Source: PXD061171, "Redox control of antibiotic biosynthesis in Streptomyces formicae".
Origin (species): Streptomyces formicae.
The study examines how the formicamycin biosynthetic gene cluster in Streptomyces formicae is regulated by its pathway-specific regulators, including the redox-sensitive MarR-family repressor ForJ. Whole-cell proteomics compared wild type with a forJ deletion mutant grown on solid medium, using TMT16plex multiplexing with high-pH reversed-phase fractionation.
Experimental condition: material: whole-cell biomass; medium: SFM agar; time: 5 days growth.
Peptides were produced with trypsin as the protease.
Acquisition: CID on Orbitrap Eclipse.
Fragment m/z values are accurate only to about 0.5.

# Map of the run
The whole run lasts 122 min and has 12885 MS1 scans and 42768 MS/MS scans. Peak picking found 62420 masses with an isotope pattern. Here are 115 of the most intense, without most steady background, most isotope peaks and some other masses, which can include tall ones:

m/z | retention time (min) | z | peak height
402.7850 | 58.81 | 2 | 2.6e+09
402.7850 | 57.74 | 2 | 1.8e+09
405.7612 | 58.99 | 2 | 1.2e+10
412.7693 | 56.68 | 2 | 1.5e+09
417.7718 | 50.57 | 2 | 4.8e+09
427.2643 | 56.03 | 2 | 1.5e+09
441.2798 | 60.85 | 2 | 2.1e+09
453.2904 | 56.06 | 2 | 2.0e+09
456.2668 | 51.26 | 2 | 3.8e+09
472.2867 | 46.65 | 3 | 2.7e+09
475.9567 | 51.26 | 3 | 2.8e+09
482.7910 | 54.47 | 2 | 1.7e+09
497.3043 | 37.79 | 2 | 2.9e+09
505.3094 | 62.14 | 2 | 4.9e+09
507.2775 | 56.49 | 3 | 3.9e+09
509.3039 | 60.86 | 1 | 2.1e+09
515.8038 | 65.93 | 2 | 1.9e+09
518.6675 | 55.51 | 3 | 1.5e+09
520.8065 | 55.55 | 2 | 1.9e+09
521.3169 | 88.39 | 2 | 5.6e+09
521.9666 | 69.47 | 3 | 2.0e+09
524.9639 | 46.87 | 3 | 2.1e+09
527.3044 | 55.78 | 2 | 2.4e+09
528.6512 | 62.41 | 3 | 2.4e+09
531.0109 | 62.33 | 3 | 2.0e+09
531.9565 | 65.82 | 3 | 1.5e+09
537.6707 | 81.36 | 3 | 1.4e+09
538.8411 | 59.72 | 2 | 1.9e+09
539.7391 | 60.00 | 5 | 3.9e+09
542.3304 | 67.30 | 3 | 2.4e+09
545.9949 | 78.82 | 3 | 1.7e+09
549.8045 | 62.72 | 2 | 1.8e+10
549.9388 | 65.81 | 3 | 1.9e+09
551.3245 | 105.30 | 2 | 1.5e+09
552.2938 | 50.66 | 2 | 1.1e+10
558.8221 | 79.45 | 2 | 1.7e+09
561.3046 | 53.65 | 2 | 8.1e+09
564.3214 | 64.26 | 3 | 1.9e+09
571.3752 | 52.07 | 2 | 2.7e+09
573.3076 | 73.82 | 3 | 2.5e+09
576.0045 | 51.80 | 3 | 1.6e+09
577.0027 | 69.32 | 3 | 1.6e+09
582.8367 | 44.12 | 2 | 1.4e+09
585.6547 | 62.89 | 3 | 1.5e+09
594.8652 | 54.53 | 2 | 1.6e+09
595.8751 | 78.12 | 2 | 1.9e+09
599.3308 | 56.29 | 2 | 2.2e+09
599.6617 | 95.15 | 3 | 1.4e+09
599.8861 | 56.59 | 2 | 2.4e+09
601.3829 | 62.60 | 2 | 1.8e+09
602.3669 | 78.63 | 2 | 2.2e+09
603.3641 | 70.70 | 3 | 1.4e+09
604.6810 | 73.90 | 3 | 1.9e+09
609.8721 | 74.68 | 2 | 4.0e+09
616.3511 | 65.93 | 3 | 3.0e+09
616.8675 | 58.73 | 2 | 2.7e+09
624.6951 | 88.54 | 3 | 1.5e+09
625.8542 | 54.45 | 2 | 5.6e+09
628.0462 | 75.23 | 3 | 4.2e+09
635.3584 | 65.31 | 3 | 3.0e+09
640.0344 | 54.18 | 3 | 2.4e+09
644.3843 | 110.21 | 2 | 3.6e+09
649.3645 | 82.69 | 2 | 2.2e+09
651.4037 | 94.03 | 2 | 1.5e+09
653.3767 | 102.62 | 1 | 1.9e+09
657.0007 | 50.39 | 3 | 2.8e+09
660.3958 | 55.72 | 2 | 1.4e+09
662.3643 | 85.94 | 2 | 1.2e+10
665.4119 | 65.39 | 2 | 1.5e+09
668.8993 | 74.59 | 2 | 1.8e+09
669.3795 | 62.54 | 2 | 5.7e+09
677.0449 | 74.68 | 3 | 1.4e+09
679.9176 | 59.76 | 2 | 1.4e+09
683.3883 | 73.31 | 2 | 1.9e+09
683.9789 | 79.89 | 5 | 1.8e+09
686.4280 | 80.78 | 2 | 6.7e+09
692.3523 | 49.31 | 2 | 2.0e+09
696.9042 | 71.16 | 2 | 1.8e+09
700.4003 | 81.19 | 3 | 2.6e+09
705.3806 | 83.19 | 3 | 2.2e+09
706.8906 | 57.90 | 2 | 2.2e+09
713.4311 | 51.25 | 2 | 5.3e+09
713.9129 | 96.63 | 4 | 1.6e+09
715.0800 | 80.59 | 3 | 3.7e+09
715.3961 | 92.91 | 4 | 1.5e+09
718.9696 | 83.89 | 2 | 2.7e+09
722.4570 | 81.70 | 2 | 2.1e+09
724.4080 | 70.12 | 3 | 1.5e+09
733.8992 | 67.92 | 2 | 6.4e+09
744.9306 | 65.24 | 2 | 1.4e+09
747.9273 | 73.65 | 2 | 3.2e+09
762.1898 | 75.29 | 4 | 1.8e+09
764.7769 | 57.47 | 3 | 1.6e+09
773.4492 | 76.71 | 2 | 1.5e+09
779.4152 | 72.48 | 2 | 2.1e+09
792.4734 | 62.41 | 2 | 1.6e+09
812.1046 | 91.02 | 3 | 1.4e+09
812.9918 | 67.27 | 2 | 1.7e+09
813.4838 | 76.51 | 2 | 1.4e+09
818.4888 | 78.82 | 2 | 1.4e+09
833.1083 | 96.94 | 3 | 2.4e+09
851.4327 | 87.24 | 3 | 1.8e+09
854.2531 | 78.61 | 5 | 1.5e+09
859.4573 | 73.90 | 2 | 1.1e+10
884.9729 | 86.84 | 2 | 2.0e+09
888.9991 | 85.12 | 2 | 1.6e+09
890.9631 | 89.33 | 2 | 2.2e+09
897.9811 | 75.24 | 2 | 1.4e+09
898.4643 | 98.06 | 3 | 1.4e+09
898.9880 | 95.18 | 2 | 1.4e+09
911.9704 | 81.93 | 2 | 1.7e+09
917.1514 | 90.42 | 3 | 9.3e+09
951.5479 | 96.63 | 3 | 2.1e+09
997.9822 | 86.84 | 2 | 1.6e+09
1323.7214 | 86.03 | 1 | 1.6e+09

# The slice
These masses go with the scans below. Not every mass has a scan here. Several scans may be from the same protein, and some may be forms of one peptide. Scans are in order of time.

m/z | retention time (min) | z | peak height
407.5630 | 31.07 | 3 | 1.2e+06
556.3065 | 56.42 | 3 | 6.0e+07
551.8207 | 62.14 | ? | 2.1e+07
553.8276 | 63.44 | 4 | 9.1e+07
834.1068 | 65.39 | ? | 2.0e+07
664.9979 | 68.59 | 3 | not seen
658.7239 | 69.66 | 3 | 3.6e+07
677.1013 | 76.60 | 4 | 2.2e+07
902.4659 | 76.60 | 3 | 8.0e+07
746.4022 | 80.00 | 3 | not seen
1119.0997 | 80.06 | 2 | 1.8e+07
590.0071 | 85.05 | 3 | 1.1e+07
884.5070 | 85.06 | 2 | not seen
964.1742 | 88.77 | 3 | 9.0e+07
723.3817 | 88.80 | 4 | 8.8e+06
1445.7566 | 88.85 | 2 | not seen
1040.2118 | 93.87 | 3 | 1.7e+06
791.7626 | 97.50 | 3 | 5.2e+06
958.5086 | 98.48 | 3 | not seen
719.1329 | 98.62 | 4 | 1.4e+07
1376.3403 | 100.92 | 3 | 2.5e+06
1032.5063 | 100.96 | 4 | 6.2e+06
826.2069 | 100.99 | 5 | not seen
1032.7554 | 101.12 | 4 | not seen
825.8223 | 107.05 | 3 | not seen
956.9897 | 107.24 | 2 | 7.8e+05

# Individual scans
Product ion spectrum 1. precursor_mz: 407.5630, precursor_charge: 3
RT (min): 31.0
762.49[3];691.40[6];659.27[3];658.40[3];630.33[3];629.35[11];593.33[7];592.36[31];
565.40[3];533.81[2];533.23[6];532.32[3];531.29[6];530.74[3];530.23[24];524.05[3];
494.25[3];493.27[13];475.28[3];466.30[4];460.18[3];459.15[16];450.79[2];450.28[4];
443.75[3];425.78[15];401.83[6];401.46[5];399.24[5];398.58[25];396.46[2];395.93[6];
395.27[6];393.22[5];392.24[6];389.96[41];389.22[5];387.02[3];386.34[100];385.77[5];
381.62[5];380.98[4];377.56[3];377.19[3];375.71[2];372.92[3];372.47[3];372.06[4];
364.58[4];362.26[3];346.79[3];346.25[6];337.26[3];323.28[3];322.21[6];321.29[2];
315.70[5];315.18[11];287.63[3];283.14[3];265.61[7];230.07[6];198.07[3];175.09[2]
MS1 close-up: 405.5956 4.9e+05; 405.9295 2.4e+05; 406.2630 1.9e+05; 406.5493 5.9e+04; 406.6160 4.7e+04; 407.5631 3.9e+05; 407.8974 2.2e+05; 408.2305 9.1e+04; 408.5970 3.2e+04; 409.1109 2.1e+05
Match: [TMTpro]-STVVAHM[Oxidation]R
Reliability: very strong, 99%
Protein: Guanylate kinase (gmk, A0A291Q3D7)
Identified fragments: 175.09 y1 | 322.21 y2 | 459.15 y3 | 530.23 y4 | 629.35 y5 | 315.18 y5^2 | 392.24 b1 | 493.27 b2 | 592.36 b3 | 691.40 b4 | 762.49 b5 | 475.28 b2-18 | 460.18 y3+i | 494.25 b2+i | 593.33 b3+i | 630.33 y5+i

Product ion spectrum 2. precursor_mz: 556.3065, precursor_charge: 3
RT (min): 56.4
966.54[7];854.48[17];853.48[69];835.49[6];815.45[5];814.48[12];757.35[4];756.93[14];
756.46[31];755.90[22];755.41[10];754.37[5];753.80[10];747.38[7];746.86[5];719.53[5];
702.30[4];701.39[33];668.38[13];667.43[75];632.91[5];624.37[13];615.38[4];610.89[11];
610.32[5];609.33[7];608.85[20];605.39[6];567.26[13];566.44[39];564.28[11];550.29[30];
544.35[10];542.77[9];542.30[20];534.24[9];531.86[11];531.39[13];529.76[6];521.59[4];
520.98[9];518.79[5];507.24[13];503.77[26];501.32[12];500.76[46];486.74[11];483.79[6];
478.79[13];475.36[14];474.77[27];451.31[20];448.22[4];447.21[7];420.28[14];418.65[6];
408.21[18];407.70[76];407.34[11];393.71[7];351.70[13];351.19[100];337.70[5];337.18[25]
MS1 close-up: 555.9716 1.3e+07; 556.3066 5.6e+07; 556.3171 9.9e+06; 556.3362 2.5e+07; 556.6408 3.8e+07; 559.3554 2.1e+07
Match: [TMTpro]-DSGHIWTDK[TMTpro]
Reliability: very strong, 99%
Protein: Dihydrolipoamide dehydrogenase (KY5_5052, A0A291QE33)
Identified fragments: 451.31 y1 | 566.44 y2 | 667.43 y3 | 853.48 y4 | 966.54 y5 | 483.79 y5^2 | 624.37 y8^2 | 420.28 b1 | 507.24 b2 | 564.28 b3 | 701.39 b4 | 351.19 b4^2 | 814.48 b5 | 407.70 b5^2 | 500.76 b6^2 | 608.85 b8^2 | 835.49 y4-18 | 615.38 y8-18^2 | 542.30 b7-18^2 | 550.29 parent-18^3 | 567.26 y2+i | 668.38 y3+i | 702.30 b4+i | 815.45 b5+i | 854.48 y4+i

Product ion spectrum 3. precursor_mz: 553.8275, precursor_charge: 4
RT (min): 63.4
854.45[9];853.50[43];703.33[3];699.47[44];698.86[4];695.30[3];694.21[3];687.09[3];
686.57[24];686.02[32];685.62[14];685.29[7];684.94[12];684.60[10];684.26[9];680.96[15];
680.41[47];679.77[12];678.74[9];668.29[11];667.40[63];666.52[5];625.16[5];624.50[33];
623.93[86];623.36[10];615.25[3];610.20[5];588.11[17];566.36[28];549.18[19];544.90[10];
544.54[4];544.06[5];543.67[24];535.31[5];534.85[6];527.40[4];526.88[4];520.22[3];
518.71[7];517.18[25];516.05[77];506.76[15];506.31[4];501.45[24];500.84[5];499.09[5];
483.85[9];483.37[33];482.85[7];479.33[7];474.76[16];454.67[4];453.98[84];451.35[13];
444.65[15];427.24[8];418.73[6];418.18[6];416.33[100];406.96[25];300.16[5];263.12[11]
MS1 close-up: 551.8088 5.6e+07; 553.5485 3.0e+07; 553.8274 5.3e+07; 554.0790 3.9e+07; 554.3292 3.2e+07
Compared with scan 2, the neutral mass is about 545.38 Da heavier. The peaks in common include that scan's y1, y2, y3, y4 and y8^2. Shifted by that mass, divided by the ion's charge: that scan's b4^2 to 623.93 (b6^2 here), b5^2 to 680.41 (b7^2 here).
Match: [TMTpro]-LK[TMTpro]DSGHIWTDK[TMTpro]
Reliability: very strong, 99%
Protein: Dihydrolipoamide dehydrogenase (KY5_5052, A0A291QE33)
Identified fragments: 451.35 y1 | 566.36 y2 | 667.40 y3 | 853.50 y4 | 427.24 y4^2 | 624.50 y8^2 | 418.18 b1 | 483.37 b3^2 | 526.88 b4^2 | 623.93 b6^2 | 416.33 b6^3 | 680.41 b7^2 | 453.98 b7^3 | 516.05 b8^3 | 588.11 b10^3 | 668.29 y3+i | 854.45 y4+i

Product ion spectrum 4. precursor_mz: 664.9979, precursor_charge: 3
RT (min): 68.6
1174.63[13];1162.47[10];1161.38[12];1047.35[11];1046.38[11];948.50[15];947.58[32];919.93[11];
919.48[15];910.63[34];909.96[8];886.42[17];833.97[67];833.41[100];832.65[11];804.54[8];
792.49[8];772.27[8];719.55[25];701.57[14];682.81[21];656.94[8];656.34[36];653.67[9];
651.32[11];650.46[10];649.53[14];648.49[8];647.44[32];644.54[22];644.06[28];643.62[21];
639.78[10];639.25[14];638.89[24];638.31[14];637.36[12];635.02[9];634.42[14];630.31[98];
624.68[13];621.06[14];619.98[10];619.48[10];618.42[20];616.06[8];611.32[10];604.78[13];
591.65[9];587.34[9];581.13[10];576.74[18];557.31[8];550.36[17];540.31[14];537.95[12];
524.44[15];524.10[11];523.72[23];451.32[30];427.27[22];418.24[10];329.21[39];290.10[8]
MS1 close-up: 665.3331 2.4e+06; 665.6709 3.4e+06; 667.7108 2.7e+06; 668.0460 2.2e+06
Match: [TMTpro]-ISITLDC[Carbamidomethyl]GC[Carbamidomethyl]EIHDR
Reliability: very strong, 99%
Protein: Uncharacterized protein (KY5_6476c, A0A291QJ32)
Identified fragments: 290.10 y2 | 427.27 y3 | 540.31 y4 | 886.42 y7 | 1046.38 y8 | 523.72 y8^2 | 1161.38 y9 | 418.24 b1 | 618.42 b3 | 719.55 b4 | 832.65 b5 | 947.58 b6 | 909.96 b13^2 | 651.32 y5-18 | 804.54 a5 | 619.48 b3+i | 948.50 b6+i | 1162.47 y9+i

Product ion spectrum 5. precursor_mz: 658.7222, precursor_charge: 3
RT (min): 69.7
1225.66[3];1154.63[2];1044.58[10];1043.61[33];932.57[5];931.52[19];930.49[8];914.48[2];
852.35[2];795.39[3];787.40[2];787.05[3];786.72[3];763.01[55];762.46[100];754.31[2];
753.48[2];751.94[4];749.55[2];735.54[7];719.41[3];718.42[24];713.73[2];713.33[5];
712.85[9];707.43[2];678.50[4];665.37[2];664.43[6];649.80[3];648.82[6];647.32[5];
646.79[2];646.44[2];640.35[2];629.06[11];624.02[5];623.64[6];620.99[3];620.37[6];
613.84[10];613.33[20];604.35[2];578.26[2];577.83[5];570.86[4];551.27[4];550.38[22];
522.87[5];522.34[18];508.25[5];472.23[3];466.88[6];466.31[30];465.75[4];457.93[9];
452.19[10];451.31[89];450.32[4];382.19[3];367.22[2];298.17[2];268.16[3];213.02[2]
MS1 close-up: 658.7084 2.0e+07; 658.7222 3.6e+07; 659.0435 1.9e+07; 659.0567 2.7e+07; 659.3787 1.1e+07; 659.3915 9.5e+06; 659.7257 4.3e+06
Match: [TMTpro]-EAAAAPDIPVANVK[TMTpro]
Reliability: very strong, 99%
Protein: Aminopeptidase Y (Arg, Lys, Leu preference) (KY5_4733c, A0A291QDH2)
Identified fragments: 451.31 y1 | 550.38 y2 | 931.52 y6 | 629.06 y9^2 | 647.32 b4 | 718.42 b5 | 930.49 b7 | 465.75 b7^2 | 1043.61 b8 | 522.34 b8^2 | 570.86 b9^2 | 712.85 b12^2 | 762.46 b13^2 | 646.44 y3-18 | 452.19 y1+i | 551.27 y2+i | 719.41 b5+i | 932.57 y6+i

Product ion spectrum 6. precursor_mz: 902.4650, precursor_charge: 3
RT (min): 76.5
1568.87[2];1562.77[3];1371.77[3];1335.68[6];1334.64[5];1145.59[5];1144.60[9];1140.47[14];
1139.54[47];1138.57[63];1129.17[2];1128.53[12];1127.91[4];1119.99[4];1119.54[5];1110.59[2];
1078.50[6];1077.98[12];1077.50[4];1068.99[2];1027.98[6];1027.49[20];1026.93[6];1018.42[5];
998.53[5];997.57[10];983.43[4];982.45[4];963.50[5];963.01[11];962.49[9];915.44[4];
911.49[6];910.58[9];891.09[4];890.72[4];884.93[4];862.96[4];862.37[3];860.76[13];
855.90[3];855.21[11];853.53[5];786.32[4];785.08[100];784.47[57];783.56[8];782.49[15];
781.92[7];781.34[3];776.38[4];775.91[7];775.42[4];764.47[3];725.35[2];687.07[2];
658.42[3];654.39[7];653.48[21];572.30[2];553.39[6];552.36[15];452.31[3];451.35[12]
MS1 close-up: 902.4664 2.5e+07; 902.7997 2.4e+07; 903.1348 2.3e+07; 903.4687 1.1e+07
Match: SDHAPFQQAGVPVGGIFSGAETTK[TMTpro]
Reliability: very strong, 99%
Protein: Aminopeptidase Y (Arg, Lys, Leu preference) (KY5_4733c, A0A291QDH2)
Identified fragments: 451.35 y1 | 552.36 y2 | 653.48 y3 | 782.49 y4 | 853.53 y5 | 910.58 y6 | 997.57 y7 | 1144.60 y8 | 1371.77 y11 | 784.47 y13^2 | 982.45 b9 | 1138.57 b11 | 1334.64 b13 | 781.34 b16^2 | 855.21 b17^2 | 1026.93 b21^2 | 1077.98 b22^2 | 1128.53 b23^2 | 764.47 y4-18 | 1110.59 a11 | 962.49 b20^2 or y17^2 | 452.31 y1+i | 553.39 y2+i | 654.39 y3+i | 783.56 y4+i | 998.53 y7+i | 1139.54 b11+i | 1145.59 y8+i

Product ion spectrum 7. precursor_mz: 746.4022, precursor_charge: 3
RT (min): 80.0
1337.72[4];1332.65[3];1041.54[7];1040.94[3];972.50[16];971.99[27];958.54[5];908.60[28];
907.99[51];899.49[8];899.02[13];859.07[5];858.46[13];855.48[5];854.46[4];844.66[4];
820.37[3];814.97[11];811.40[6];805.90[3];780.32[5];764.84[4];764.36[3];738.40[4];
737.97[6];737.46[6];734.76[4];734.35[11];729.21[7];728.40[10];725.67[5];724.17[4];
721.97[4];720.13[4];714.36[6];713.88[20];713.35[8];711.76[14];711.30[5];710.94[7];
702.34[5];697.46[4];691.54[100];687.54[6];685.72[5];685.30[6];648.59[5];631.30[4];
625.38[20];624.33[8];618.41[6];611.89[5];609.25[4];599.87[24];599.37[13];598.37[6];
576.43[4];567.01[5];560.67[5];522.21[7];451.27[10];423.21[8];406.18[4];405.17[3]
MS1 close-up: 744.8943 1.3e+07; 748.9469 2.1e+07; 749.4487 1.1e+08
Match: [TMTpro]-GK[TMTpro]LDEAGFTTSVQEF
Reliability: very strong, 99%
Protein: Aminopeptidase Y (Arg, Lys, Leu preference) (KY5_4733c, A0A291QDH2)
Identified fragments: 423.21 y3 | 522.21 y4 | 609.25 y5 | 811.40 y7 | 958.54 y8 | 713.88 b8^2 | 814.97 b10^2 | 858.46 b11^2 | 907.99 b12^2 | 971.99 b13^2 | 405.17 y3-18 | 899.02 b12-18^2

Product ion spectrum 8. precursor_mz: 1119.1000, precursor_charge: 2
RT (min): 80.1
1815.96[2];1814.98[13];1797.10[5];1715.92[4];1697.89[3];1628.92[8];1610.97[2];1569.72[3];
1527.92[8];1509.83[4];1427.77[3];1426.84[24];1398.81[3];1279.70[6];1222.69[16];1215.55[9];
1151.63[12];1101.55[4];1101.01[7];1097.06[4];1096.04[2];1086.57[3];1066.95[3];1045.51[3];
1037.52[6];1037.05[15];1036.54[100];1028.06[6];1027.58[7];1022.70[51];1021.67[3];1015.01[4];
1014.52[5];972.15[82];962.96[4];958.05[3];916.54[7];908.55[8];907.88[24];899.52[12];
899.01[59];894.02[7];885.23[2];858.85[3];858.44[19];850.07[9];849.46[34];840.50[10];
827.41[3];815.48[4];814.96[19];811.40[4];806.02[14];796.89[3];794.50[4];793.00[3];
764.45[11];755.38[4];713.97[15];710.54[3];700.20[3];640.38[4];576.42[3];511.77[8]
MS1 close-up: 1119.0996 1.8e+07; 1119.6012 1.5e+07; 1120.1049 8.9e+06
The same neutral mass as scan 7, at another charge and at about the same time. The peaks in common include scan 7's b8^2, b10^2, b11^2, b13^2 and y7.
Match: [TMTpro]-GK[TMTpro]LDEAGFTTSVQEF
Reliability: very strong, 99%
Protein: Aminopeptidase Y (Arg, Lys, Leu preference) (KY5_4733c, A0A291QDH2)
Identified fragments: 811.40 y7 | 1086.57 y10 | 1215.55 y11 | 794.50 b2 | 1022.70 b4 | 1151.63 b5 | 1222.69 b6 | 1279.70 b7 | 1426.84 b8 | 713.97 b8^2 | 1527.92 b9 | 764.45 b9^2 | 1628.92 b10 | 814.96 b10^2 | 1715.92 b11 | 858.44 b11^2 | 1814.98 b12 | 972.15 b13^2 | 1036.54 b14^2 | 1509.83 b9-18 | 1610.97 b10-18 | 806.02 b10-18^2 | 1697.89 b11-18 | 849.46 b11-18^2 | 1797.10 b12-18 | 899.01 b12-18^2 | 1398.81 a8 | 1427.77 b8+i | 1815.96 b12+i

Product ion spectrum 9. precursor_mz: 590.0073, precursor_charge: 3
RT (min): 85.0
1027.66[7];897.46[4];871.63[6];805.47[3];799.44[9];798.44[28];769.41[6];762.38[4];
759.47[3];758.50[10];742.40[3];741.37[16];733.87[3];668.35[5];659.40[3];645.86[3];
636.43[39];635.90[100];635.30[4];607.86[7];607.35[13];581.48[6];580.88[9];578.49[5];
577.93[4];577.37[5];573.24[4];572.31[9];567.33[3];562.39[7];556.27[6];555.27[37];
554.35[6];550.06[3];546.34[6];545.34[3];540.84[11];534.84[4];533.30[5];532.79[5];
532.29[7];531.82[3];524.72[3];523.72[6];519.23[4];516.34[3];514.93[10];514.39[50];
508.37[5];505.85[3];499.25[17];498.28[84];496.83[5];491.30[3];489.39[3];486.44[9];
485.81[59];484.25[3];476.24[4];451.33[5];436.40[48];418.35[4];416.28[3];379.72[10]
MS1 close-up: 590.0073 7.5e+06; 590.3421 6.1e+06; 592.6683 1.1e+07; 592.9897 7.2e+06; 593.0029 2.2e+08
Match: [TMTpro]-GTPVVLVGWGPPER
Reliability: very strong, 99%
Protein: SAM-dependent methyltransferase (KY5_5772c, A0A291QG67)
Identified fragments: 498.28 y4 | 555.27 y5 | 741.37 y6 | 798.44 y7 | 897.46 y8 | 659.40 b4 | 758.50 b5 | 379.72 b5^2 | 871.63 b6 | 436.40 b6^2 | 485.81 b7^2 | 1027.66 b8 | 514.39 b8^2 | 607.35 b9^2 | 635.90 b10^2 | 499.25 y4+i | 556.27 y5+i | 742.40 y6+i | 759.47 b5+i | 799.44 y7+i

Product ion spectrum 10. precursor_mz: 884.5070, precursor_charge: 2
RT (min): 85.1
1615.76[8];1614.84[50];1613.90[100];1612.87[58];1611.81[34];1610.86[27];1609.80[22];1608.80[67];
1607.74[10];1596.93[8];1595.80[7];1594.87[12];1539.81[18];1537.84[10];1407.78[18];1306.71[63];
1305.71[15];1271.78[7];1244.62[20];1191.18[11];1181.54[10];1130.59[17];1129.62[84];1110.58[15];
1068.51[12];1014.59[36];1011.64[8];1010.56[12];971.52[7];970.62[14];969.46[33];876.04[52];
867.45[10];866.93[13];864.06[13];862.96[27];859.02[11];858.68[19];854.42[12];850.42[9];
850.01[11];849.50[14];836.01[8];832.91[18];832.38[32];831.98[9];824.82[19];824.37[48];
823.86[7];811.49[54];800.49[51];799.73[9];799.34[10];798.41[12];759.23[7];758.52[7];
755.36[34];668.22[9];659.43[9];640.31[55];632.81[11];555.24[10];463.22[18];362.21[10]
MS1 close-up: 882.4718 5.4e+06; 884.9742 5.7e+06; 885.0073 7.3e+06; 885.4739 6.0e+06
The same neutral mass as scan 9, at another charge and at about the same time. Shared peaks include scan 9's b4, b5, y5 and y7.
Match: [TMTpro]-GTPVVLVGWGPPER
Reliability: strong, 90%
Protein: SAM-dependent methyltransferase (KY5_5772c, A0A291QG67)
Identified fragments: 555.24 y5 | 798.41 y7 | 1010.56 y9 | 1305.71 y12 | 362.21 b1 | 463.22 b2 | 659.43 b4 | 758.52 b5 | 1011.64 y9+i

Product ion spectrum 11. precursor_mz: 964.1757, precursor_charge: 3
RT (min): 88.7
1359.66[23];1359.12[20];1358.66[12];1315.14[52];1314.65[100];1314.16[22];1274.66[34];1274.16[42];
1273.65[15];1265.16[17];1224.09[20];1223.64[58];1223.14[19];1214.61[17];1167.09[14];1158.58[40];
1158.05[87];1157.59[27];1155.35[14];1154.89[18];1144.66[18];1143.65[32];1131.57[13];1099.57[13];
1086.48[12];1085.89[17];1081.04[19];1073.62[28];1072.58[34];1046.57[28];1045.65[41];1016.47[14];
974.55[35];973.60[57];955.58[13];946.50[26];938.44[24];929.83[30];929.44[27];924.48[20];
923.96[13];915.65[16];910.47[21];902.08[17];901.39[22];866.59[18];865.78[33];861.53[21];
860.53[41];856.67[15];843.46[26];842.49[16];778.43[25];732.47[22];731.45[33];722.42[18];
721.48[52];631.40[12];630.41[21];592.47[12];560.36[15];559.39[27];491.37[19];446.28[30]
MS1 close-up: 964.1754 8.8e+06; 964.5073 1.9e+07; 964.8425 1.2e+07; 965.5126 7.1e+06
Match: [TMTpro]-SVTEGPGINDNGSGSAAVLETALTVAR
Reliability: very strong, 99%
Protein: Aminopeptidase Y (Arg, Lys, Leu preference) (KY5_4733c, A0A291QDH2)
Identified fragments: 446.28 y4 | 559.39 y5 | 630.41 y6 | 731.45 y7 | 860.53 y8 | 973.60 y9 | 1072.58 y10 | 1143.65 y11 | 923.96 y19^2 | 1085.89 y23^2 | 491.37 b2 | 592.47 b3 | 721.48 b4 | 778.43 b5 | 1045.65 b8 | 1274.66 b10 | 1081.04 b20^2 | 1223.14 b23^2 | 1273.65 b24^2 | 842.49 y8-18 | 843.46 y8-17 | 955.58 y9-18 | 1157.59 b22-18^2 | 1314.16 b25-18^2 | 1358.66 b26^2 or y14 | 722.42 b4+i | 861.53 y8+i | 974.55 y9+i | 1046.57 b8+i | 1073.62 y10+i | 1144.66 y11+i

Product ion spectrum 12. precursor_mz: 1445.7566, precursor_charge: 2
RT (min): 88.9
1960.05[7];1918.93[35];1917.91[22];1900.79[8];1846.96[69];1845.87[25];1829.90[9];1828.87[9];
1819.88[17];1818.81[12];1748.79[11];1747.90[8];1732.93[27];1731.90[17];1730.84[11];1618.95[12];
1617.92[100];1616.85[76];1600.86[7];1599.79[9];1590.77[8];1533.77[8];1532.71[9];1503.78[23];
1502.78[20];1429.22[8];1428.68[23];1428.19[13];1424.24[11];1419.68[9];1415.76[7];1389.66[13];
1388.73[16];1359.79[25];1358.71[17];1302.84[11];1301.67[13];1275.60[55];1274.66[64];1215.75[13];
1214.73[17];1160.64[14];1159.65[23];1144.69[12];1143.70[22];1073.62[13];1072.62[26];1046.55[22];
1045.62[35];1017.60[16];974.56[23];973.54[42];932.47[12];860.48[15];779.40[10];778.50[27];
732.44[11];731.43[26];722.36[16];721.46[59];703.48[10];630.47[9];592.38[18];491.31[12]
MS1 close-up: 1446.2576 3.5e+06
Same neutral mass as scan 11, at another charge and at about the same time. The peaks in common include that scan's b8, b10, y6, y7, y8, y9, y10 and y11.
Match: [TMTpro]-SVTEGPGINDNGSGSAAVLETALTVAR
Reliability: very strong, 99%
Protein: Aminopeptidase Y (Arg, Lys, Leu preference) (KY5_4733c, A0A291QDH2)
Identified fragments: 630.47 y6 | 731.43 y7 | 860.48 y8 | 973.54 y9 | 1072.62 y10 | 1143.70 y11 | 1214.73 y12 | 1301.67 y13 | 1358.71 y14 | 1502.78 y16 | 1616.85 y17 | 1731.90 y18 | 1845.87 y19 | 491.31 b2 | 592.38 b3 | 721.46 b4 | 778.50 b5 | 932.47 b7 | 1045.62 b8 | 1159.65 b9 | 1274.66 b10 | 1388.73 b11 | 1532.71 b13 | 1747.90 b16 | 1818.81 b17 | 1917.91 b18 | 1599.79 y17-17 | 1828.87 y19-17 | 703.48 b4-18 | 1428.68 b12-17 | 1730.84 b16-17 | 1900.79 b18-17 | 1017.60 a8 | 722.36 b4+i | 732.44 y7+i | 779.40 b5+i | 974.56 y9+i | 1046.55 b8+i | 1073.62 y10+i | 1144.69 y11+i | 1160.64 b9+i | 1215.75 y12+i | 1275.60 b10+i | 1302.84 y13+i | 1389.66 b11+i | 1503.78 y16+i | 1533.77 b13+i | 1600.86 y17-17+i | 1829.90 y19-17+i

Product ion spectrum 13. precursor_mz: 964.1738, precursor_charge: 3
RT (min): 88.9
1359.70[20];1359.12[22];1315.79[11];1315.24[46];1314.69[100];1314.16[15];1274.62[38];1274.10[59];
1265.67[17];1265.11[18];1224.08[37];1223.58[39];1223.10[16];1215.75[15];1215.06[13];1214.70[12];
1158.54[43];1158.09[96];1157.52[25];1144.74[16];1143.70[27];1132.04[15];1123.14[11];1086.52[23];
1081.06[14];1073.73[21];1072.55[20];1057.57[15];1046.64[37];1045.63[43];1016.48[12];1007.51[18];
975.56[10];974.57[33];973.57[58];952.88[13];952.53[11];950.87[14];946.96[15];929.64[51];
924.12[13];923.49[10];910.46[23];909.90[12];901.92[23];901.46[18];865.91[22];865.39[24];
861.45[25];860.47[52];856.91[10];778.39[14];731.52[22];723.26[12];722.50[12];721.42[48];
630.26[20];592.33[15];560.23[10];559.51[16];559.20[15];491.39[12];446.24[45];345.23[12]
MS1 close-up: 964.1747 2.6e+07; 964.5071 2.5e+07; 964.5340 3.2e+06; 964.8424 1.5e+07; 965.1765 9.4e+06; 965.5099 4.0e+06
The same neutral mass as scan 12, in a different charge state and at about the same time. Recurring here: scan 12's b10, y6, y7, y8, y9, y10, y11 and y12.
Match: [TMTpro]-SVTEGPGINDNGSGSAAVLETALTVAR
Reliability: very strong, 99%
Protein: Aminopeptidase Y (Arg, Lys, Leu preference) (KY5_4733c, A0A291QDH2)
Identified fragments: 345.23 y3 | 446.24 y4 | 559.51 y5 | 630.26 y6 | 731.52 y7 | 860.47 y8 | 973.57 y9 | 1072.55 y10 | 1143.70 y11 | 1214.70 y12 | 923.49 y19^2 | 491.39 b2 | 592.33 b3 | 721.42 b4 | 778.39 b5 | 1045.63 b8 | 1274.62 b10 | 909.90 b17^2 | 1223.58 b23^2 | 1274.10 b24^2 | 865.39 b16-18^2 | 1314.16 b25-18^2 | 722.50 b4+i | 861.45 y8+i | 974.57 y9+i | 1144.74 y11+i

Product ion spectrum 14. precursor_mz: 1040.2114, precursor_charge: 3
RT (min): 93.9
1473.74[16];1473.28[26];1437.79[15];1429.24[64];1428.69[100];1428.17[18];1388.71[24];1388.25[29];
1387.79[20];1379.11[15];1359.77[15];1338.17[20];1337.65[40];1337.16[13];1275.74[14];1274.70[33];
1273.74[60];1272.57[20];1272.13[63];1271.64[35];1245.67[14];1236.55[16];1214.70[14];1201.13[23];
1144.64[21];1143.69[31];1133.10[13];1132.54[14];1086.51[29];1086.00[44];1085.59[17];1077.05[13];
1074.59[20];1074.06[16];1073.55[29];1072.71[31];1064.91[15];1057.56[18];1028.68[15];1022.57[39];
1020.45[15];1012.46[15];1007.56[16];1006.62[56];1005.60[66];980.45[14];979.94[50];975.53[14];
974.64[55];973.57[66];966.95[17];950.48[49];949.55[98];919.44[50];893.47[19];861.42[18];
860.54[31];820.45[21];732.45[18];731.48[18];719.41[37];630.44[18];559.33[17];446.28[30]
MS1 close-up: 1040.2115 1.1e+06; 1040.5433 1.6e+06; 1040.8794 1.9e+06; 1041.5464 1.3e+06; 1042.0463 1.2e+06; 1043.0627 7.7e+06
Compared with scan 11, the neutral mass is about 228.11 Da heavier. The peaks in common include that scan's y5, y6, y7, y8, y9, y10, y11 and y23^2. Moved by the same mass, divided by the ion's charge: scan 11's b2 to 719.41 (b4 here), b3 to 820.45 (b5 here), b4 to 949.55 (b6 here), b8 to 1273.74 (b10 here), b23^2 to 1337.65 (b25^2 here).
Match: [TMTpro]-LDSVTEGPGINDNGSGSAAVLETALTVAR
Reliability: very strong, 99%
Protein: Aminopeptidase Y (Arg, Lys, Leu preference) (KY5_4733c, A0A291QDH2)
Identified fragments: 446.28 y4 | 559.33 y5 | 630.44 y6 | 731.48 y7 | 860.54 y8 | 973.57 y9 | 1072.71 y10 | 1143.69 y11 | 1214.70 y12 | 979.94 y20^2 | 1086.00 y23^2 | 719.41 b4 | 820.45 b5 | 949.55 b6 | 1273.74 b10 | 1387.79 b11 | 1337.65 b25^2 | 1271.64 b24-18^2 | 1359.77 a11 | 861.42 y8+i | 950.48 b6+i | 1144.64 y11+i | 1274.70 b10+i

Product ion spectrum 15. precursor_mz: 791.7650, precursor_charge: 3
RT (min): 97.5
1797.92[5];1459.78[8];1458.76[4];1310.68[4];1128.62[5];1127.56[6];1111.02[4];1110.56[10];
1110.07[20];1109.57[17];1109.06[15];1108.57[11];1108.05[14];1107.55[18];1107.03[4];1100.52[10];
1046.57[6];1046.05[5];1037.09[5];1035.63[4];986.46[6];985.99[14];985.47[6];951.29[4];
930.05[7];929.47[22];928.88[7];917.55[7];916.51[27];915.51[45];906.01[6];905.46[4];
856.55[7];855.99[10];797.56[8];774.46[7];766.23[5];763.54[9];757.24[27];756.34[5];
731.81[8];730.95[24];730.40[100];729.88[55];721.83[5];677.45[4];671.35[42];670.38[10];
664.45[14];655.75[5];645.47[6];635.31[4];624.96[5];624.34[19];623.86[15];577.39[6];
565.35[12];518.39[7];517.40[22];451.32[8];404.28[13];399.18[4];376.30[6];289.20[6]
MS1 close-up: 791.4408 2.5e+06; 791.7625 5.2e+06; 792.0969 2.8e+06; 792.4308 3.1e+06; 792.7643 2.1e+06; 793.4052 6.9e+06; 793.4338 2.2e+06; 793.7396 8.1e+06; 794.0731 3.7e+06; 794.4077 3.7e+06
Match: [TMTpro]-VLPGEDPDAAAVLEDVFRR
Reliability: moderate, 80%
Protein: Dihydrolipoamide dehydrogenase (KY5_5052, A0A291QE33), if the peptide is right
Identified fragments: 577.39 y4 | 289.20 y4^2 | 624.34 y11^2 | 1458.76 y13 | 729.88 y13^2 | 928.88 y17^2 | 985.99 y18^2 | 404.28 b1 | 517.40 b2 | 915.51 b6 | 1127.56 b8 | 635.31 b10^2 | 1100.52 b18^2 | 1109.57 b8-18 | 376.30 a1 | 671.35 b4 or b11^2 | 518.39 b2+i | 916.51 b6+i | 1128.62 b8+i

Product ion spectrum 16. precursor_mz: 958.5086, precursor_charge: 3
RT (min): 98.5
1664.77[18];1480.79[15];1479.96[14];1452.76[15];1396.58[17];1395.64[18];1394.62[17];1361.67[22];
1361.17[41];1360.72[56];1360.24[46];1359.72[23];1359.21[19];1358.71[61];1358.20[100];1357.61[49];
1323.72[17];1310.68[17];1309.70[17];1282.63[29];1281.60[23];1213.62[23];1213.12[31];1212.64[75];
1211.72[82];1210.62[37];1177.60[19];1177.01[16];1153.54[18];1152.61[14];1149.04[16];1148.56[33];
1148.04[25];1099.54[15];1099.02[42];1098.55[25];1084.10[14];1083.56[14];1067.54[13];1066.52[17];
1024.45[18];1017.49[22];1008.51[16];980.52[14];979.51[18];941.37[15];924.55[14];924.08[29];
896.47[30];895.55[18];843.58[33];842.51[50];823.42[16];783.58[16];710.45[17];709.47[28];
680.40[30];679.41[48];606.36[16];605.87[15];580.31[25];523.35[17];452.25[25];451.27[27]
Match: [TMTpro]-FAWWGAEEIGLVGSSHYVEK[TMTpro]
Reliability: very strong, 99%
Protein: Aminopeptidase Y (Arg, Lys, Leu preference) (KY5_4733c, A0A291QDH2)
Identified fragments: 451.27 y1 | 580.31 y2 | 679.41 y3 | 842.51 y4 | 979.51 y5 | 1066.52 y6 | 1153.54 y7 | 1210.62 y8 | 605.87 y8^2 | 1309.70 y9 | 1211.72 y19^2 | 523.35 b2 | 709.47 b3 | 1152.61 b7 | 1281.60 b8 | 1394.62 b9 | 1148.04 b18^2 | 823.42 b12-18^2 | 895.55 b4 or b14-18^2 | 710.45 b3+i | 843.58 y4+i | 980.52 y5+i | 1067.54 y6+i | 1310.68 y9+i | 1395.64 b9+i

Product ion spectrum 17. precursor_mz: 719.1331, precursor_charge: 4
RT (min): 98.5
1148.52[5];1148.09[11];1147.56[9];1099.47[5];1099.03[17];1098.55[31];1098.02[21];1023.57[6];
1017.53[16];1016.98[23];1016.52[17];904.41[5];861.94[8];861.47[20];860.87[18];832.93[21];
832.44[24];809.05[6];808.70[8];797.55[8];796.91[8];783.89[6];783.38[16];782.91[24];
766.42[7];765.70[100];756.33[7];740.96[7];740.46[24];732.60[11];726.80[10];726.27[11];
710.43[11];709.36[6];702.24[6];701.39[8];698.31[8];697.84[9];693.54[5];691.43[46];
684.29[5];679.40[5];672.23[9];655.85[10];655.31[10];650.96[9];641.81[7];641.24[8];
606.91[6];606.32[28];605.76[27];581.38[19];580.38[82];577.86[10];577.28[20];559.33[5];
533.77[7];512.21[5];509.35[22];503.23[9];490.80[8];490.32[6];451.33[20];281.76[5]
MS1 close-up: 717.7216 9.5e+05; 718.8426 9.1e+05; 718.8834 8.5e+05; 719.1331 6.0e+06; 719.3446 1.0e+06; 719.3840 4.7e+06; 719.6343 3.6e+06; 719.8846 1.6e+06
The same neutral mass as scan 16, in a different charge state and at about the same time. The peaks in common include scan 16's b3, b18^2, y1, y2 and y3.
Match: [TMTpro]-FAWWGAEEIGLVGSSHYVEK[TMTpro]
Reliability: very strong, 99%
Protein: Aminopeptidase Y (Arg, Lys, Leu preference) (KY5_4733c, A0A291QDH2)
Identified fragments: 451.33 y1 | 580.38 y2 | 679.40 y3 | 490.32 y5^2 | 533.77 y6^2 | 740.46 y11^2 | 796.91 y12^2 | 709.36 b3 | 1023.57 b6 | 726.27 b10^2 | 782.91 b11^2 | 832.44 b12^2 | 860.87 b13^2 | 904.41 b14^2 | 1016.98 b16^2 | 1098.55 b17^2 | 1147.56 b18^2 | 691.43 b3-18 | 577.28 y7^2 or b7^2 | 581.38 y2+i

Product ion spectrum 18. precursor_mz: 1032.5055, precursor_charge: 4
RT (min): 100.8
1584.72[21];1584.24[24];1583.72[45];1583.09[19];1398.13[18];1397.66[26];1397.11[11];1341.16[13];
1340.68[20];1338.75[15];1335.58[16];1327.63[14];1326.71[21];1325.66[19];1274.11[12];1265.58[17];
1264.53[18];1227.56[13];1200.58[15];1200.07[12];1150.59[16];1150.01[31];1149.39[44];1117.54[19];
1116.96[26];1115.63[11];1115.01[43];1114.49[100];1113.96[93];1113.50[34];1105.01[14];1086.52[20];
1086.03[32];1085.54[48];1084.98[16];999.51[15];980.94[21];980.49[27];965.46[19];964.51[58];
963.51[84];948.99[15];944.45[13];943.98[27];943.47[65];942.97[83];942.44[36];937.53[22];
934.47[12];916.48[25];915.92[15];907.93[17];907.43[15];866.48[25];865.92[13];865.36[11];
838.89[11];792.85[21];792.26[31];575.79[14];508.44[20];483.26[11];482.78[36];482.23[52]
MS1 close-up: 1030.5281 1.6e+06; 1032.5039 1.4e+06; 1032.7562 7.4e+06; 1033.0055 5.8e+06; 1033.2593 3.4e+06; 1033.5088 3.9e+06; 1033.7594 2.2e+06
Match: [TMTpro]-LDEAGFTTSVQEFTAGGDTGYNLIADWPGGDEGK[TMTpro]
Reliability: strong, 90%
Protein: Aminopeptidase Y (Arg, Lys, Leu preference) (KY5_4733c, A0A291QDH2)
Identified fragments: 508.44 y2 | 866.48 y6 | 963.51 y7 | 482.23 y7^2 | 1264.53 y9 | 1335.58 y10 | 1084.98 y18^2 | 1113.96 y19^2 | 1149.39 y20^2 | 1200.07 y21^2 | 937.53 b6 | 1325.66 b10 | 1583.09 b27^2 | 964.51 y7+i | 1265.58 y9+i

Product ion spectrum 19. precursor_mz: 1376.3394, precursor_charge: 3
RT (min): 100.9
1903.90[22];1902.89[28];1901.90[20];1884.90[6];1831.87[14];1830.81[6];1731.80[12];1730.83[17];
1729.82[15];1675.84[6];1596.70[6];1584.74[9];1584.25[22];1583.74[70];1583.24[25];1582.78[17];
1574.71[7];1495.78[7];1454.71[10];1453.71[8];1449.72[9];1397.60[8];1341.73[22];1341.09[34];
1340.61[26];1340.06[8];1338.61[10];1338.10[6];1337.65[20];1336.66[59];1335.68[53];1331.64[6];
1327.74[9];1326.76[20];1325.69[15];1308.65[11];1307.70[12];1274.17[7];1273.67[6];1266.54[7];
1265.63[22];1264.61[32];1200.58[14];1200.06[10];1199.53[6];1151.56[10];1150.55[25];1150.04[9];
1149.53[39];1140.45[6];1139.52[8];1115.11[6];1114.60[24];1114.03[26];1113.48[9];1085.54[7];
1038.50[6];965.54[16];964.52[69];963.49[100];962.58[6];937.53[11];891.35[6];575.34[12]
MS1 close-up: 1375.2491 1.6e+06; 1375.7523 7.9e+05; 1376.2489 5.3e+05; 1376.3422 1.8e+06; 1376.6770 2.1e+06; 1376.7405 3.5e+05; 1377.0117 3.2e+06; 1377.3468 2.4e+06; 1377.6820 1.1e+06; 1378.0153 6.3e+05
Same neutral mass as scan 18, in a different charge state and at about the same time. Recurring here: scan 18's b6, b10, b27^2, y7, y9, y10, y19^2 and y21^2.
Match: [TMTpro]-LDEAGFTTSVQEFTAGGDTGYNLIADWPGGDEGK[TMTpro]
Reliability: strong, 90%
Protein: Aminopeptidase Y (Arg, Lys, Leu preference) (KY5_4733c, A0A291QDH2)
Identified fragments: 963.49 y7 | 1149.53 y8 | 575.34 y8^2 | 1264.61 y9 | 1335.68 y10 | 1675.84 y13 | 1114.03 y19^2 | 1200.06 y21^2 | 1338.10 y23^2 | 937.53 b6 | 1038.50 b7 | 1139.52 b8 | 1325.69 b10 | 1453.71 b11 | 1729.82 b13 | 1830.81 b14 | 1901.90 b15 | 1340.61 b23^2 | 1583.24 b27^2 | 1307.70 b10-18 | 1884.90 b15-17 | 964.52 y7+i | 1140.45 b8+i | 1265.63 y9+i | 1308.65 b10-18+i | 1454.71 b11+i | 1730.83 b13+i | 1902.89 b15+i

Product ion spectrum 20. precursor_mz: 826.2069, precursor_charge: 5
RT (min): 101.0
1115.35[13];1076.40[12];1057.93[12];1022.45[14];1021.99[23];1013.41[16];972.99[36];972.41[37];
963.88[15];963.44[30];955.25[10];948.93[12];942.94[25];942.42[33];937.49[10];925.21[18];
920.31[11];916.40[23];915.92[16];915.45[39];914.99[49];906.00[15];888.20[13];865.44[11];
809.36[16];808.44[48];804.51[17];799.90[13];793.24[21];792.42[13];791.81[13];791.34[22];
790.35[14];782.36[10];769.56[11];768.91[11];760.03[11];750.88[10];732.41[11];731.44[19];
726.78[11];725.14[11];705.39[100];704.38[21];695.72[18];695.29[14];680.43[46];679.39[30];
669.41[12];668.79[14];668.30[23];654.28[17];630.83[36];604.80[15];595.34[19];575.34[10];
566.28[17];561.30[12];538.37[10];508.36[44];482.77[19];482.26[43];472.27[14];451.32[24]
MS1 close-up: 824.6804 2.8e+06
The same neutral mass as scan 18, in a different charge state and at about the same time. Recurring here: scan 18's b6, y2, y7 and y7^2.
Match: [TMTpro]-LDEAGFTTSVQEFTAGGDTGYNLIADWPGGDEGK[TMTpro]
Reliability: strong, 90%
Protein: Aminopeptidase Y (Arg, Lys, Leu preference) (KY5_4733c, A0A291QDH2)
Identified fragments: 451.32 y1 | 508.36 y2 | 963.44 y7 | 482.26 y7^2 | 790.35 b5 | 937.49 b6

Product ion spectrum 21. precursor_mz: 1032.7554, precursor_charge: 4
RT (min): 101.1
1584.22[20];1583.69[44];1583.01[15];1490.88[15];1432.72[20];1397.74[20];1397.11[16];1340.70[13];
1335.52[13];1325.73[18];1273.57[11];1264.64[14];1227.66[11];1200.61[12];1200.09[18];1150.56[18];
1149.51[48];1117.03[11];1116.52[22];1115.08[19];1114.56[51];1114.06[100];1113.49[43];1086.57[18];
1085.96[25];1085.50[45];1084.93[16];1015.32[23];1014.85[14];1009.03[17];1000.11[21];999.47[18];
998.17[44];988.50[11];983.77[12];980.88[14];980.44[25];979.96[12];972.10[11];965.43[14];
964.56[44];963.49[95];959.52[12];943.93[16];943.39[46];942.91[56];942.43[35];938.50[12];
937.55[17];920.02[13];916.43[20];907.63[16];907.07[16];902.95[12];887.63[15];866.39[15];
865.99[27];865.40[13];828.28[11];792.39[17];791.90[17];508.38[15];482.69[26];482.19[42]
Match: [TMTpro]-LDEAGFTTSVQEFTAGGDTGYN[Deamidated]LIADWPGGDEGK[TMTpro]
Reliability: very weak, 25%
Other candidates: [TMTpro]-LDEAGFTTSVQEFTAGGDTGYNLIADWPGGDEGK[TMTpro] as its M+1 isotope (very weak, 20%); [TMTpro]-LDEAGFTTSVQ[Deamidated]EFTAGGDTGYNLIADWPGGDEGK[TMTpro] (very weak, 20%)
Protein: Aminopeptidase Y (Arg, Lys, Leu preference) (KY5_4733c, A0A291QDH2), if the peptide is right
Identified fragments under the best match: 508.38 y2 | 866.39 y6 | 963.49 y7 | 482.19 y7^2 | 1149.51 y8 | 1264.64 y9 | 1335.52 y10 | 1085.50 y18^2 | 1114.06 y19^2 | 1200.09 y21^2 | 1273.57 y22^2 | 937.55 b6 | 1325.73 b10 | 1116.52 b19^2 | 1340.70 b23^2 | 1397.11 b24^2 | 1432.72 b25^2 | 1583.69 b27^2 | 999.47 y16^2 or b17-18^2 | 938.50 b6+i | 964.56 y7+i | 1150.56 y8+i

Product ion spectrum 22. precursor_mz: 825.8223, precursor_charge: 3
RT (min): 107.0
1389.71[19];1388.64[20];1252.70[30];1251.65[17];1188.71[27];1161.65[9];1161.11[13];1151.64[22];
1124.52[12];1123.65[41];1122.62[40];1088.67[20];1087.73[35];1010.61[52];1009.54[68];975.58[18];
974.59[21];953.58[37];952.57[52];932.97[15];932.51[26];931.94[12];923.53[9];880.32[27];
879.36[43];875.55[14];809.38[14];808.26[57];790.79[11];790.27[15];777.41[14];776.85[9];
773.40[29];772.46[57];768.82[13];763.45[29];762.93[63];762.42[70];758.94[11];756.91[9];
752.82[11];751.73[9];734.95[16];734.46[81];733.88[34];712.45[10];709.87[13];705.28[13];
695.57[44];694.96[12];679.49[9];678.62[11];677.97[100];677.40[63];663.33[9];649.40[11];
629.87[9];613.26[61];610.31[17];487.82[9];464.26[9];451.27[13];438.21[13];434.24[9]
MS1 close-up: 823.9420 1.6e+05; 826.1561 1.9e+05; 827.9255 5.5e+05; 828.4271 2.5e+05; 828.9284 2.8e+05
Match: [TMTpro]-GTSVLLVLHELGPLEPLIDR
Reliability: very strong, 99%
Protein: Zinc ABC transporter, ATP-binding protein ZnuC (KY5_2611, A0A291Q7F4)
Identified fragments: 613.26 y5 | 952.57 y8 | 1009.54 y9 | 1122.62 y10 | 1251.65 y11 | 1388.64 y12 | 694.96 y12^2 | 751.73 y13^2 | 649.40 b4 | 875.55 b6 | 974.59 b7 | 1087.73 b8 | 677.40 b10^2 | 733.88 b11^2 | 762.93 b12^2 | 932.51 b15^2 | 1151.64 b19^2 | 953.58 y8+i | 1010.61 y9+i | 1088.67 b8+i | 1389.71 y12+i

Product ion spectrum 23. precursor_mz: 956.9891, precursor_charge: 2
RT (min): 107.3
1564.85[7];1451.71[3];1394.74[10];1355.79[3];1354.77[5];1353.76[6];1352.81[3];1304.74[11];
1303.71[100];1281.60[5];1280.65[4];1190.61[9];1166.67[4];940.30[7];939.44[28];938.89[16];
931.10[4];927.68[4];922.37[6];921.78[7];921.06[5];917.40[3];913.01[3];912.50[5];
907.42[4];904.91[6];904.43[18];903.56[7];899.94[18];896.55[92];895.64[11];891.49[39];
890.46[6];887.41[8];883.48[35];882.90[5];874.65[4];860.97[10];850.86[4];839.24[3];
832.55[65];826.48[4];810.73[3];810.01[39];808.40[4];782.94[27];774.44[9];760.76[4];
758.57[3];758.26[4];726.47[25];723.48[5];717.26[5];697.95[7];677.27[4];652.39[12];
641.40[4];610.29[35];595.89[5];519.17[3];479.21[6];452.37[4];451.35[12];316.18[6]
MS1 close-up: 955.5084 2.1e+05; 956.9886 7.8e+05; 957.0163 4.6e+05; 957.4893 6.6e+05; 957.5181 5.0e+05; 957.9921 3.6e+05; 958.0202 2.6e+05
Match: [TMTpro]-FAWWGAEEIGLVGSS
Reliability: strong, 90%
Protein: Aminopeptidase Y (Arg, Lys, Leu preference) (KY5_4733c, A0A291QDH2)
Identified fragments: 519.17 y6 | 890.46 y9 | 895.64 b4 | 1281.60 b8 | 1394.74 b9 | 1451.71 b10 | 1564.85 b11

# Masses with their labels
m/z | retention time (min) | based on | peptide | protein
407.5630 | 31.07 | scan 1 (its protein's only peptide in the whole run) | [TMTpro]-STVVAHM[Oxidation]R | gmk (rests on one peptide)
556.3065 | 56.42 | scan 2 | [TMTpro]-DSGHIWTDK[TMTpro] | Dihydrolipoamide dehydrogenase (A0A291QE33)
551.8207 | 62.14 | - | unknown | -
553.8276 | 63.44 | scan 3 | [TMTpro]-LK[TMTpro]DSGHIWTDK[TMTpro] | Dihydrolipoamide dehydrogenase (A0A291QE33)
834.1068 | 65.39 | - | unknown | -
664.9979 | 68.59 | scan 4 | [TMTpro]-ISITLDC[Carbamidomethyl]GC[Carbamidomethyl]EIHDR | Uncharacterized protein (A0A291QJ32)
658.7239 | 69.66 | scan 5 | [TMTpro]-EAAAAPDIPVANVK[TMTpro] | Aminopeptidase Y (Arg, Lys, Leu preference) (A0A291QDH2)
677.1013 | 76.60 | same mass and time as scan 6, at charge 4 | SDHAPFQQAGVPVGGIFSGAETTK[TMTpro] | Aminopeptidase Y (Arg, Lys, Leu preference) (A0A291QDH2)
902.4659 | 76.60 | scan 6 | SDHAPFQQAGVPVGGIFSGAETTK[TMTpro] | Aminopeptidase Y (Arg, Lys, Leu preference) (A0A291QDH2)
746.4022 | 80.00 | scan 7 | [TMTpro]-GK[TMTpro]LDEAGFTTSVQEF | Aminopeptidase Y (Arg, Lys, Leu preference) (A0A291QDH2)
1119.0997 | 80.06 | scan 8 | [TMTpro]-GK[TMTpro]LDEAGFTTSVQEF | Aminopeptidase Y (Arg, Lys, Leu preference) (A0A291QDH2)
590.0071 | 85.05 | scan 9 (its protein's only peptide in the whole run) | [TMTpro]-GTPVVLVGWGPPER | SAM-dependent methyltransferase (A0A291QG67) (rests on one peptide)
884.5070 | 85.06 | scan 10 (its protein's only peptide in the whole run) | [TMTpro]-GTPVVLVGWGPPER | SAM-dependent methyltransferase (A0A291QG67) (rests on one peptide)
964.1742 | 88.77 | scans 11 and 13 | [TMTpro]-SVTEGPGINDNGSGSAAVLETALTVAR | Aminopeptidase Y (Arg, Lys, Leu preference) (A0A291QDH2)
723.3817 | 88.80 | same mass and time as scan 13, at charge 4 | [TMTpro]-SVTEGPGINDNGSGSAAVLETALTVAR | Aminopeptidase Y (Arg, Lys, Leu preference) (A0A291QDH2)
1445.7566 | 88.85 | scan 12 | [TMTpro]-SVTEGPGINDNGSGSAAVLETALTVAR | Aminopeptidase Y (Arg, Lys, Leu preference) (A0A291QDH2)
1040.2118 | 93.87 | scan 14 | [TMTpro]-LDSVTEGPGINDNGSGSAAVLETALTVAR | Aminopeptidase Y (Arg, Lys, Leu preference) (A0A291QDH2)
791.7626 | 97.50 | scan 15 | [TMTpro]-VLPGEDPDAAAVLEDVFRR (uncertain) | Dihydrolipoamide dehydrogenase (A0A291QE33), if the peptide is right
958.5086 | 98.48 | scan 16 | [TMTpro]-FAWWGAEEIGLVGSSHYVEK[TMTpro] | Aminopeptidase Y (Arg, Lys, Leu preference) (A0A291QDH2)
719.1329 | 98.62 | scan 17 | [TMTpro]-FAWWGAEEIGLVGSSHYVEK[TMTpro] | Aminopeptidase Y (Arg, Lys, Leu preference) (A0A291QDH2)
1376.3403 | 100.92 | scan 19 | [TMTpro]-LDEAGFTTSVQEFTAGGDTGYNLIADWPGGDEGK[TMTpro] | Aminopeptidase Y (Arg, Lys, Leu preference) (A0A291QDH2)
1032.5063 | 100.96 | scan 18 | [TMTpro]-LDEAGFTTSVQEFTAGGDTGYNLIADWPGGDEGK[TMTpro] | Aminopeptidase Y (Arg, Lys, Leu preference) (A0A291QDH2)
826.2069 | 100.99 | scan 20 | [TMTpro]-LDEAGFTTSVQEFTAGGDTGYNLIADWPGGDEGK[TMTpro] | Aminopeptidase Y (Arg, Lys, Leu preference) (A0A291QDH2)
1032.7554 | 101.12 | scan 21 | [TMTpro]-LDEAGFTTSVQEFTAGGDTGYN[Deamidated]LIADWPGGDEGK[TMTpro] (only a guess) | Aminopeptidase Y (Arg, Lys, Leu preference) (A0A291QDH2), if the peptide is right
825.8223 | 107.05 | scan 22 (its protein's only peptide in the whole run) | [TMTpro]-GTSVLLVLHELGPLEPLIDR | Zinc ABC transporter, ATP-binding protein ZnuC (A0A291Q7F4) (rests on one peptide)
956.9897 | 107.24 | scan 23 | [TMTpro]-FAWWGAEEIGLVGSS | Aminopeptidase Y (Arg, Lys, Leu preference) (A0A291QDH2)

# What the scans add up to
- Scans 2 and 3: 2 peptides of Dihydrolipoamide dehydrogenase (KY5_5052, A0A291QE33). These scans cover residues 302-312 of its 482 residues. Scan 15 may belong here too.
- Scans 5, 6, 7, 8, 11, 12, 13, 14, 16, 17, 18, 19, 20 and 23: 8 peptides of Aminopeptidase Y (Arg, Lys, Leu preference) (KY5_4733c, A0A291QDH2). These scans cover residues 41-54, 87-122, 130-158, 169-188 and 247-270 of its 321 residues. Scan 21 may belong here too.